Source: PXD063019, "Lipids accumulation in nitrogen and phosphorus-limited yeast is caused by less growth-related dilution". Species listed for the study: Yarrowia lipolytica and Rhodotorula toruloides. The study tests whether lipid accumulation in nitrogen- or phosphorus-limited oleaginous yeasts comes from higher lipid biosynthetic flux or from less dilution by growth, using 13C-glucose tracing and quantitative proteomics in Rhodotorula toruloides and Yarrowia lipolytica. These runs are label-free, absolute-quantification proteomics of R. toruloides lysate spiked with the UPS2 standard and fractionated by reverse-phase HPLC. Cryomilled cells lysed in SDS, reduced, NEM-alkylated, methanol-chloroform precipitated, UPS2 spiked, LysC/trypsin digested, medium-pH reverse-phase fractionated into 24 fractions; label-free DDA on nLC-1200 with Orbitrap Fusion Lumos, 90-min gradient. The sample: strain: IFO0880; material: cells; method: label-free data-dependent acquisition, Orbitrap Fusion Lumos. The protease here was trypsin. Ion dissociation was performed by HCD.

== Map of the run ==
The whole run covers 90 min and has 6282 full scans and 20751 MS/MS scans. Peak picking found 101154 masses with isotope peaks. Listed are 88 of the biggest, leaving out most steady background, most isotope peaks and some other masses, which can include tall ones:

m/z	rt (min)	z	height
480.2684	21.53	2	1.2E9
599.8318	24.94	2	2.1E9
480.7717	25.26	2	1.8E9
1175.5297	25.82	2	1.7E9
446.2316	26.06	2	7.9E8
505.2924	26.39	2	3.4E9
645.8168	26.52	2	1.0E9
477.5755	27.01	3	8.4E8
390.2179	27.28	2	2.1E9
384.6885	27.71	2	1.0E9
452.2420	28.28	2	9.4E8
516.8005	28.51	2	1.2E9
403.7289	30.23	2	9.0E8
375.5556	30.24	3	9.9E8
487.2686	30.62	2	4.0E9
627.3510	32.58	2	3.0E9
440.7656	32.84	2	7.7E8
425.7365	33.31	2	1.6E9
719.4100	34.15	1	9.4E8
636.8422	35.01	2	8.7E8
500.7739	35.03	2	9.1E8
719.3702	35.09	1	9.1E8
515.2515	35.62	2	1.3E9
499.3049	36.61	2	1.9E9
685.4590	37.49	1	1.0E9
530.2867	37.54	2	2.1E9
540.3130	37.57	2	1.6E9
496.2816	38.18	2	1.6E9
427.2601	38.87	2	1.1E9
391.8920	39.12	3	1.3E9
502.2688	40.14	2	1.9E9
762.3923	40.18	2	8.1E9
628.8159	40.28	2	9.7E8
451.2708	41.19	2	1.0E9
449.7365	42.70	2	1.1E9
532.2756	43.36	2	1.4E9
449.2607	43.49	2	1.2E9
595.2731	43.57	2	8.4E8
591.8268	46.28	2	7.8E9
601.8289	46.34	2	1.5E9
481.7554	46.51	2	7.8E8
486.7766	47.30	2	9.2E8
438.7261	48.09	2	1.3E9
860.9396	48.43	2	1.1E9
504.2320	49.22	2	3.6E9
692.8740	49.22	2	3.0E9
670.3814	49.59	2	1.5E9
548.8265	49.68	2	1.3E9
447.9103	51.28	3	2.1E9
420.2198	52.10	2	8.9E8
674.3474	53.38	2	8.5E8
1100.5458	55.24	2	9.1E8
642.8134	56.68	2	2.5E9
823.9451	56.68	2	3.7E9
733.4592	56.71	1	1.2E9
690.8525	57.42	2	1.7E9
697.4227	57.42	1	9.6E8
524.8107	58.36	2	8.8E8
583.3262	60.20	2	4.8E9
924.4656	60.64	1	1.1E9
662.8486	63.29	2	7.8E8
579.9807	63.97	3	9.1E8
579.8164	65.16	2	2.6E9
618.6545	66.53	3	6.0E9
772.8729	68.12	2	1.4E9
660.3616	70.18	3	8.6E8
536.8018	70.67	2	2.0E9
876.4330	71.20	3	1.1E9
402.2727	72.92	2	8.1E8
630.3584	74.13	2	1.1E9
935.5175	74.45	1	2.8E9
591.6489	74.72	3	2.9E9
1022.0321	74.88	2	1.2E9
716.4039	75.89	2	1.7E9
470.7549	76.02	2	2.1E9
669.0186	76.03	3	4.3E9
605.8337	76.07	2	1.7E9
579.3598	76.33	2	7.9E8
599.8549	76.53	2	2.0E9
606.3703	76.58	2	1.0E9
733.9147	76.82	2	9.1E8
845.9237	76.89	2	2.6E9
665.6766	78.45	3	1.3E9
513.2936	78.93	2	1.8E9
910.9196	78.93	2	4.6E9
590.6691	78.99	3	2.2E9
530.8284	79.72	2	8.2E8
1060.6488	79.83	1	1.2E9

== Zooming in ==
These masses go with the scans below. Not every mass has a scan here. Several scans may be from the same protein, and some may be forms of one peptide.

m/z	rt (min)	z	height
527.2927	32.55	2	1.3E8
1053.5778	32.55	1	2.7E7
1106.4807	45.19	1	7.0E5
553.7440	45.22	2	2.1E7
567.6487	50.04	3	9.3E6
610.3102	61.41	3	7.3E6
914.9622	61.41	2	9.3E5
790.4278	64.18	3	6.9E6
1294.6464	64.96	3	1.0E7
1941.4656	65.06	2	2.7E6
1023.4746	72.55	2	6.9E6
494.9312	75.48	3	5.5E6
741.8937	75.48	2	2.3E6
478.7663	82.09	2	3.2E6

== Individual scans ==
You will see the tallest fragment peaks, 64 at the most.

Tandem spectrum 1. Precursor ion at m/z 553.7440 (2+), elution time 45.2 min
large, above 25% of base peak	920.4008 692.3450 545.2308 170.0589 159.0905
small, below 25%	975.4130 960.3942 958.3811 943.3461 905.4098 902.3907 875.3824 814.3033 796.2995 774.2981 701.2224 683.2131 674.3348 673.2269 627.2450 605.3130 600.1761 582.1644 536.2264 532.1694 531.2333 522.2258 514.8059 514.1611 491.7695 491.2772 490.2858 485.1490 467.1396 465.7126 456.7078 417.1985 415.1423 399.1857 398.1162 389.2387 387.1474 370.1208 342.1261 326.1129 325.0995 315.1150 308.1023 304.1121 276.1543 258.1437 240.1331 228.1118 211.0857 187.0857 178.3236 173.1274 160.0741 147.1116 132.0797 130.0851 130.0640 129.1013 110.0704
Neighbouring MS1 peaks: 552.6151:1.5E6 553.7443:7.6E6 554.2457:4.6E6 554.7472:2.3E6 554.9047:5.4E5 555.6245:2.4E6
Candidate: WC[+125.0477]SDTLEK
How sure: very strong
Runners-up: -
From: Mitochondrial ribosomal subunit protein-domain containing protein (FGENESH: predicted gene_7.317, A0A0K3CLH9)
What each peak is:
ion	m/z
prec-NH3²⁺	545.2308
y7	920.4008
y6	692.3450
imm(W)	159.0905
a2	387.1474
y4	490.2858
y1	147.1116
y2	276.1543
y5	605.3130
b2	415.1423
y2-H2O	258.1437
y1-H2O	129.1013
y3	389.2387
y1-NH3	130.0851
y6-H2O	674.3348
y7-H2O	902.3907
int. SDT	304.1121
int. SDTL	417.1985
int. C[+125.0477]SDT	532.1694

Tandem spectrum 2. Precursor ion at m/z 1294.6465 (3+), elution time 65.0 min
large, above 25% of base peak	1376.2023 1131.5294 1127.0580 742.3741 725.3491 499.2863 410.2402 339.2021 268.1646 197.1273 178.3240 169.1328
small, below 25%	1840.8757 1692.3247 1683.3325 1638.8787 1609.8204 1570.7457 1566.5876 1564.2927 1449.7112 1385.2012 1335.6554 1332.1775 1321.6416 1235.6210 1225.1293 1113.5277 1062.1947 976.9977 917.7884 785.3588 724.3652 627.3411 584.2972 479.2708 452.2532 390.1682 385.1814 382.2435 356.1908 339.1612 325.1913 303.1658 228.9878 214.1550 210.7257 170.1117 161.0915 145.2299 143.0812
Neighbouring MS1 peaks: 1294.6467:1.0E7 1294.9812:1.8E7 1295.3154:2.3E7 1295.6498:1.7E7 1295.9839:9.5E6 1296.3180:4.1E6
Candidate: QINLDGTPYEPPQRPPPPATTGAAEAVETQGAQPVAAAA
How sure: strong
Runners-up: -
From: Proteasome subunit beta (FGENESH: predicted gene_6.455, A0A061ARR7)
What each peak is:
ion	m/z
y6	499.2863
y29²⁺	1376.2023
int. PVA	268.1646
int. PVAA	339.2021
b10	1131.5294
int. PV	197.1273
b7-NH3	725.3491
b7	742.3741
int. PV-CO	169.1328
int. PVAAA	410.2402
b21-H2O²⁺	1127.0580
b10-H2O	1113.5277
b33²⁺	1692.3247
y2	161.0915
b24²⁺	1235.6210
b33-H2O²⁺	1683.3325
y7	627.3411
int. PPQR	479.2708
b27²⁺	1385.2012
b5	584.2972
b26²⁺	1335.6554
b7-H2O	724.3652
b28²⁺	1449.7112
int. PYE	390.1682
y4	303.1658
a2	214.1550
b3-NH3	339.1612
b3	356.1908
int. QGAQ	385.1814
b4-NH3	452.2532
y2-H2O	143.0812

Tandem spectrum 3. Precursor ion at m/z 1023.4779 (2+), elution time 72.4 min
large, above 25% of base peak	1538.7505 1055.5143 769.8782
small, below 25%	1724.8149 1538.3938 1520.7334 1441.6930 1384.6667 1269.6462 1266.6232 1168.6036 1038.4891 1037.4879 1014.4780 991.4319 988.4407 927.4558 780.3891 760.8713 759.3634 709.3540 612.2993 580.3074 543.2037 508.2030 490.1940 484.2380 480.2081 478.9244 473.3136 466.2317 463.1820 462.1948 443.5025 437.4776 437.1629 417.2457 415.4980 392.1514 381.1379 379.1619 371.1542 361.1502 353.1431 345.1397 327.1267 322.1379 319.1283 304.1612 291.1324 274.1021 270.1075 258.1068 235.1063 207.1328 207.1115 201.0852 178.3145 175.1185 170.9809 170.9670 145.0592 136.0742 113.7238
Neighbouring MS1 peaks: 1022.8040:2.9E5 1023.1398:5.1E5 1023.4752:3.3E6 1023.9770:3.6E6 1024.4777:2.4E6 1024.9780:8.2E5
Candidate: AYSGEPGDTIQFAEYIER
How sure: very strong
Runners-up: -
From: Proteasome subunit beta (FGENESH: predicted gene_6.455, A0A061ARR7)
What each peak is:
ion	m/z
y13	1538.7505
y13²⁺	769.8782
y8	1055.5143
y7	927.4558
y10	1269.6462
y6	780.3891
int. SGE	274.1021
y9	1168.6036
b5	508.2030
a2	207.1115
y4	580.3074
y12	1441.6930
b2	235.1063
a5	480.2081
y5	709.3540
int. PGD	270.1075
y13-H2O²⁺	760.8713
int. SGEP	371.1542
y11	1384.6667
int. PGDTIQ	612.2993
y2	304.1612
b5-H2O	490.1940
y3	417.2457
imm(Y)	136.0742
b3	322.1379
int. PGDTI	484.2380
prec-H2O²⁺	1014.4780
b4-H2O	361.1502
y1	175.1185
y15	1724.8149
y13-H2O	1520.7334
int. SG	145.0592
b10	991.4319
y8-NH3	1038.4891
int. YSGE	437.1629
int. AE	201.0852
b4	379.1619

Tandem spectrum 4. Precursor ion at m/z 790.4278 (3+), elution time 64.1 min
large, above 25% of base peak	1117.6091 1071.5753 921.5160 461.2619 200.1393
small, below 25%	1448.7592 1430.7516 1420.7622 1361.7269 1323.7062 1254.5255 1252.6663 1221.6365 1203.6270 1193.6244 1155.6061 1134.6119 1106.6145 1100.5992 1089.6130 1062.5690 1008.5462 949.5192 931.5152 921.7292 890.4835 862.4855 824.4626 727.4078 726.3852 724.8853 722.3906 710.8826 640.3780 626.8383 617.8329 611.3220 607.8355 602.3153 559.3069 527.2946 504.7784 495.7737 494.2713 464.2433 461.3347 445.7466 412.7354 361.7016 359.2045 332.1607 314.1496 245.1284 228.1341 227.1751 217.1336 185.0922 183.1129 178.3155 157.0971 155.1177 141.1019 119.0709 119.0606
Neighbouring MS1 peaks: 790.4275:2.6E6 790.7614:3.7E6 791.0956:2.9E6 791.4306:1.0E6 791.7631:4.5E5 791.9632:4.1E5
Candidate: NIPVRPANSPAPFSPPSLPAPSR
How sure: very strong
Runners-up: -
From: Dcp2, box A domain-domain containing protein (FGENESH: predicted gene_15.185, A0A0K3CPX9)
What each peak is:
ion	m/z
y21²⁺	1071.5753
y9	921.5160
y9²⁺	461.2619
b11	1117.6091
a2	200.1393
y12	1252.6663
y12²⁺	626.8383
y8	824.4626
y10	1008.5462
y5	527.2946
b14	1448.7592
a11	1089.6130
int. PFS	332.1607
b2	228.1341
b9	949.5192
y11	1155.6061
int. PF-CO	217.1336
int. PF	245.1284
b13	1361.7269
y21-H2O²⁺	1062.5690
b8	862.4855
y14	1420.7622
y10²⁺	504.7784
y8²⁺	412.7354
b14-H2O	1430.7516
y10-H2O²⁺	495.7737
y14²⁺	710.8826
y12-H2O²⁺	617.8329
b12²⁺	607.8355
y13	1323.7062
b11²⁺	559.3069
y7	727.4078
y3	359.2045
int. PFS-H2O	314.1496
b9-H2O	931.5152
b14²⁺	724.8853
int. SP	185.0922
int. SP-CO	157.0971
y6	640.3780

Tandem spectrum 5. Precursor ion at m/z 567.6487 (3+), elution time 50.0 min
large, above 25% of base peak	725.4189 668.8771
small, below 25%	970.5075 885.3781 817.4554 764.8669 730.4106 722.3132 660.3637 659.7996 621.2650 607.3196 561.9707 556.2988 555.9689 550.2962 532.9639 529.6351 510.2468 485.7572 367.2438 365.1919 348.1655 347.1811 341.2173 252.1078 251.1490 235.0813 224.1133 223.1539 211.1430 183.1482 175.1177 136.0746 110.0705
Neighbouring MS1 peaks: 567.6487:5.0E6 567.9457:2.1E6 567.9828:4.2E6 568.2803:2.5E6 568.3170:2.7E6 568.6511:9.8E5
Candidate: NHIPLRPPSAASWVR
How sure: strong
Runners-up: -
From: Proteasome subunit beta (FGENESH: predicted gene_6.455, A0A061ARR7)
What each peak is:
ion	m/z
y12²⁺	668.8771
y13²⁺	725.4189
b2	252.1078
b3	365.1919
prec-NH3³⁺	561.9707
b2-NH3	235.0813
y9	970.5075
b3-NH3	348.1655
y14³⁺	529.6351
y12-NH3²⁺	660.3637
y1	175.1177
int. IP-CO	183.1482
b3-H2O	347.1811
int. PLR	367.2438
imm(H)	110.0705
a2	224.1133
int. IP	211.1430
y9²⁺	485.7572
int. HI-CO	223.1539
int. HI	251.1490

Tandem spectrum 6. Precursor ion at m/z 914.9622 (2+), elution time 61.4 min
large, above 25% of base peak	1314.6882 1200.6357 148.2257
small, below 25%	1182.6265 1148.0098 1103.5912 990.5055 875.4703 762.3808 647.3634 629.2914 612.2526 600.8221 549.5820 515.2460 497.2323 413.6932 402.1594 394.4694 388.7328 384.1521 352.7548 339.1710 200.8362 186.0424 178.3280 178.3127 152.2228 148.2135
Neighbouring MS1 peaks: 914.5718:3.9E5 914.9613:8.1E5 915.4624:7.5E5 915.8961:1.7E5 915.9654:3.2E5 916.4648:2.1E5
Candidate: AGSADLNPLDLDH[+15.9949]PIHK
How sure: very weak
Runners-up: AGSADLNPLDLDHPIH[+15.9949]K - very weak
From: Mitochondrial ribosomal subunit protein-domain containing protein (FGENESH: predicted gene_7.317, A0A0K3CLH9), if the peptide is right
What each peak is for the first candidate:
ion	m/z
y10	1200.6357
y11	1314.6882
y7	875.4703
y8	990.5055
b7	629.2914
b7-NH3	612.2526
y5	647.3634
b5	402.1594
y10²⁺	600.8221
b5-H2O	384.1521
y9	1103.5912
b6	515.2460
b6-H2O	497.2323
y10-H2O	1182.6265
y6	762.3808

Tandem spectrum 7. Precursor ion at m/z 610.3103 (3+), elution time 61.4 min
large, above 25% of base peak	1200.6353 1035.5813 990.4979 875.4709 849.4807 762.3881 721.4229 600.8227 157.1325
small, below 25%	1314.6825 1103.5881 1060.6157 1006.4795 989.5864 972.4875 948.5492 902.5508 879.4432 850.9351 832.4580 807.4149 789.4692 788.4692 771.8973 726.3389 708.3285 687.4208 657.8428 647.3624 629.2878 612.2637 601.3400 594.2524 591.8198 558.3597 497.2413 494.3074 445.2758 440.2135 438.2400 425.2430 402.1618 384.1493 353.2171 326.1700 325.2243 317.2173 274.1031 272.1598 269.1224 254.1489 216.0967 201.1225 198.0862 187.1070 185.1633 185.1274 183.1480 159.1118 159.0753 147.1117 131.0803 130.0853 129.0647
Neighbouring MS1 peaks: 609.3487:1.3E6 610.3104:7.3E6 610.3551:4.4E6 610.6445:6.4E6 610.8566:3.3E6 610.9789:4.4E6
Candidate: AGSADLNPLDLDH[+15.9949]PIHK
How sure: strong
Runners-up: -
From: Mitochondrial ribosomal subunit protein-domain containing protein (FGENESH: predicted gene_7.317, A0A0K3CLH9)
What each peak is:
ion	m/z
y8	990.4979
y10²⁺	600.8227
y6	762.3881
y10	1200.6353
y7	875.4709
b7	629.2878
y11²⁺	657.8428
y1	147.1117
int. PLD	326.1700
b7-NH3	612.2637
int. SA	159.0753
y5	647.3624
int. SA-CO	131.0803
y9	1103.5881
b8	726.3389
y13²⁺	771.8973
b2	129.0647
y7²⁺	438.2400
b8-H2O	708.3285
b3-H2O	198.0862
b3	216.0967
y8-H2O	972.4875
int. DLNP	440.2135
y14²⁺	807.4149
b4-H2O	269.1224
y1-NH3	130.0853
y15²⁺	850.9351
y16²⁺	879.4432
b5	402.1618
y4	494.3074
b5-H2O	384.1493
int. SAD	274.1031
y11	1314.6825
y10-H2O²⁺	591.8198

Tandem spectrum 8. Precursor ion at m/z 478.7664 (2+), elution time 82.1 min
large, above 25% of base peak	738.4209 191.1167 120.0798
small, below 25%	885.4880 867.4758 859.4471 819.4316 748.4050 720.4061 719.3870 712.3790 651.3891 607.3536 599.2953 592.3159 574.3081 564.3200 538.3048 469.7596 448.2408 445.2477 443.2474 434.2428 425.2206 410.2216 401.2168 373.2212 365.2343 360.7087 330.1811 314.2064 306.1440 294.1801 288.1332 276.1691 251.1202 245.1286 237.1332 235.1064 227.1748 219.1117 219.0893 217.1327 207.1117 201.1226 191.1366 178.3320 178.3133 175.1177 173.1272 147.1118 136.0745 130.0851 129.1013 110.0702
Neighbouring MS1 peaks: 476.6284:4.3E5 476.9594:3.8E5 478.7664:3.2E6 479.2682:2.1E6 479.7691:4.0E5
Candidate: AFSLLMFK
How sure: very strong
Runners-up: -
From: Dcp2, box A domain-domain containing protein (FGENESH: predicted gene_15.185, A0A0K3CPX9)
What each peak is:
ion	m/z
y6	738.4209
a2	191.1167
imm(F)	120.0798
b2	219.1117
y4	538.3048
y2	294.1801
y3	425.2206
y5	651.3891
int. SLL	314.2064
y7	885.4880
prec-H2O²⁺	469.7596
y1	147.1118
y7²⁺	443.2474
b3	306.1440
y6-H2O	720.4061
int. SLLM	445.2477
y7-H2O²⁺	434.2428
y7-H2O	867.4758
y6-H2O²⁺	360.7087
b3-H2O	288.1332
int. SL	201.1226
int. SL-CO	173.1272
y1-H2O	129.1013
y1-NH3	130.0851
b4-H2O	401.2168
int. FS	235.1064
y2-H2O	276.1691
int. FS-CO	207.1117
int. LL	227.1748

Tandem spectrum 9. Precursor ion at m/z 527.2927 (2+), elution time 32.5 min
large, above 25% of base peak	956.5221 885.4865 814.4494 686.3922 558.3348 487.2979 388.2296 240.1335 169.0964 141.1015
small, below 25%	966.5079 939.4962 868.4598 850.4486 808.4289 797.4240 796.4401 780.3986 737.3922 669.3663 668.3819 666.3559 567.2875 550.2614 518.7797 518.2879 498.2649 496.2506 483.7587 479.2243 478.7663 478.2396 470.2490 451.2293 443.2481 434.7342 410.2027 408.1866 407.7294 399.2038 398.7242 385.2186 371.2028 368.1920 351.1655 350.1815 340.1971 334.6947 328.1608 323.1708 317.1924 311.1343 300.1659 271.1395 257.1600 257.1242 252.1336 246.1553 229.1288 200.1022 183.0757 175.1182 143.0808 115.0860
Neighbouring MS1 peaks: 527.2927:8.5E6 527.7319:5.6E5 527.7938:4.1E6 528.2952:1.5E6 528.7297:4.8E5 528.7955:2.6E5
Candidate: PAAQQAVAAAR
How sure: very strong
Runners-up: -
From: 40S ribosomal protein S26 (FGENESH: predicted gene_6.258, A0A0K3CG32)
What each peak is:
ion	m/z
y9	885.4865
y7	686.3922
y6	558.3348
b2	169.0964
y8	814.4494
y10	956.5221
a2	141.1015
b3	240.1335
y5	487.2979
y4	388.2296
b4	368.1920
prec-NH3²⁺	518.7797
y8-NH3	797.4240
b5	496.2506
y1	175.1182
y3	317.1924
b6	567.2875
y9-NH3	868.4598
int. AQ	200.1022
y7-NH3	669.3663
b7	666.3559
a4	340.1971
y10-NH3	939.4962
y2	246.1553
b5-NH3	479.2243
prec-H2O²⁺	518.2879
int. AQQ	328.1608
y8²⁺	407.7294
b4-NH3	351.1655
y9²⁺	443.2481
b6-NH3	550.2614
y9-NH3²⁺	434.7342
b8	737.3922
int. AAQ	271.1395
int. QQ	257.1242
y10-NH3²⁺	470.2490
b9	808.4289
b5-H2O	478.2396
b4-H2O	350.1815
y10²⁺	478.7663
y2-NH3	229.1288
int. AA	143.0808
y3-NH3	300.1659
y4-NH3	371.2028
int. AA-CO	115.0860

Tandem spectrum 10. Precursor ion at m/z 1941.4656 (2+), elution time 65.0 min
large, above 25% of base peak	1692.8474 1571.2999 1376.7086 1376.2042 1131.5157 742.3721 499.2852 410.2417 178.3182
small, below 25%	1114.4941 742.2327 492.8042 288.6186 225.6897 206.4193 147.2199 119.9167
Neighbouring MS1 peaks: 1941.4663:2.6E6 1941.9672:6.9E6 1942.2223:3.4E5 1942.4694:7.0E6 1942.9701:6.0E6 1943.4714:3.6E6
The same neutral mass as scan 2, at another charge and at about the same time. Recurring here: that scan's b7, b10, y6 and y29²⁺.
Candidate: QINLDGTPYEPPQRPPPPATTGAAEAVETQGAQPVAAAA
How sure: weak
Runners-up: -
From: Proteasome subunit beta (FGENESH: predicted gene_6.455, A0A061ARR7), if the peptide is right
What each peak is:
ion	m/z
y6	499.2852
b27-NH3²⁺	1376.7086
b10	1131.5157
y29²⁺	1376.2042
int. PVAAA	410.2417
b7	742.3721
b10-NH3	1114.4941

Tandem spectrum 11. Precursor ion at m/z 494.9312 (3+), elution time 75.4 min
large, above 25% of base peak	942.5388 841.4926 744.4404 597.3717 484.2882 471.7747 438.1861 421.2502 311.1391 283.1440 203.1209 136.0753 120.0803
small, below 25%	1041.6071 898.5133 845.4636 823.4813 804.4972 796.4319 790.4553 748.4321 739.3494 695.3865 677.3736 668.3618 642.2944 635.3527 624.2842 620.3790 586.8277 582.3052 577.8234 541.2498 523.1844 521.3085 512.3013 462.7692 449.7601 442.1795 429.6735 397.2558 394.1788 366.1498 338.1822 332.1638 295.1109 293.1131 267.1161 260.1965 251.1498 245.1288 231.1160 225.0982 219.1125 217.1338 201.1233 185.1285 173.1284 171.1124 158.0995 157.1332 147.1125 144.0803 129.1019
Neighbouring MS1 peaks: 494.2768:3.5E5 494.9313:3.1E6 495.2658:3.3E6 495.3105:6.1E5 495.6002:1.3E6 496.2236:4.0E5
Candidate: FYMVTPFISHLK
How sure: very strong
Runners-up: -
From: Dcp2, box A domain-domain containing protein (FGENESH: predicted gene_15.185, A0A0K3CPX9)
What each peak is:
ion	m/z
y7	841.4926
a2	283.1440
imm(F)	120.0803
y7²⁺	421.2502
imm(Y)	136.0753
y8	942.5388
y8²⁺	471.7747
y5	597.3717
int. MV-CO	203.1209
b2	311.1391
y6	744.4404
y4	484.2882
int. MV	231.1160
int. MVT	332.1638
y9	1041.6071
y10²⁺	586.8277
int. YM-CO	267.1161
b3	442.1795
int. YM	295.1109
y10-H2O²⁺	577.8234
int. VT	201.1233
y8-H2O²⁺	462.7692
int. PFISHL	695.3865
int. ISH	338.1822
y3	397.2558
int. YMV	394.1788
b5-H2O	624.2842
b5	642.2944
y9²⁺	521.3085
int. PF-CO	217.1338
y1	147.1125
int. PF	245.1288
b4	541.2498
y2	260.1965
int. VT-CO	173.1284
b6	739.3494
y9-H2O²⁺	512.3013
y11²⁺	668.3618
int. PFISH	582.3052
y7-H2O	823.4813
int. SH	225.0982
y1-H2O	129.1019
int. HL	251.1498

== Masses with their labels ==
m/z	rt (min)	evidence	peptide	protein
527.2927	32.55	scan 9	PAAQQAVAAAR	40S ribosomal protein S26 (A0A0K3CG32)
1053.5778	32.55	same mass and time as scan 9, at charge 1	PAAQQAVAAAR	40S ribosomal protein S26 (A0A0K3CG32)
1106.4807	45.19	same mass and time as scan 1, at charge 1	WC[+125.0477]SDTLEK	Mitochondrial ribosomal subunit protein-domain containing protein (A0A0K3CLH9)
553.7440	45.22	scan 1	WC[+125.0477]SDTLEK	Mitochondrial ribosomal subunit protein-domain containing protein (A0A0K3CLH9)
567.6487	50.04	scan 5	NHIPLRPPSAASWVR	Proteasome subunit beta (A0A061ARR7)
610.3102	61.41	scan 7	AGSADLNPLDLDH[+15.9949]PIHK	Mitochondrial ribosomal subunit protein-domain containing protein (A0A0K3CLH9)
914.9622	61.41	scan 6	AGSADLNPLDLDH[+15.9949]PIHK (only a guess)	Mitochondrial ribosomal subunit protein-domain containing protein (A0A0K3CLH9), if the peptide is right
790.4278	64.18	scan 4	NIPVRPANSPAPFSPPSLPAPSR	Dcp2, box A domain-domain containing protein (A0A0K3CPX9)
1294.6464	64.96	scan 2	QINLDGTPYEPPQRPPPPATTGAAEAVETQGAQPVAAAA	Proteasome subunit beta (A0A061ARR7)
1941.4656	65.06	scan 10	QINLDGTPYEPPQRPPPPATTGAAEAVETQGAQPVAAAA (uncertain)	Proteasome subunit beta (A0A061ARR7), if the peptide is right
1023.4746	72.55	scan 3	AYSGEPGDTIQFAEYIER	Proteasome subunit beta (A0A061ARR7)
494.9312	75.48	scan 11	FYMVTPFISHLK	Dcp2, box A domain-domain containing protein (A0A0K3CPX9)
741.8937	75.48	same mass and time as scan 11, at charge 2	FYMVTPFISHLK	Dcp2, box A domain-domain containing protein (A0A0K3CPX9)
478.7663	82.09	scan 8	AFSLLMFK	Dcp2, box A domain-domain containing protein (A0A0K3CPX9)

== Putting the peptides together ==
- Scans 1 and 7: 2 peptides of Mitochondrial ribosomal subunit protein-domain containing protein (FGENESH: predicted gene_7.317, A0A0K3CLH9). These scans cover residues 33-49 and 192-199 of its 268 residues. Scan 6 may belong here too.
- Scans 2, 3 and 5: 3 peptides of Proteasome subunit beta (FGENESH: predicted gene_6.455, A0A061ARR7). These scans cover residues 45-62, 71-85 and 191-229 of its 229 residues. Scan 10 may belong here too.
- Scans 4, 8 and 11: 3 peptides of Dcp2, box A domain-domain containing protein (FGENESH: predicted gene_15.185, A0A0K3CPX9). These scans cover residues 81-88, 270-281 and 291-313 of its 855 residues.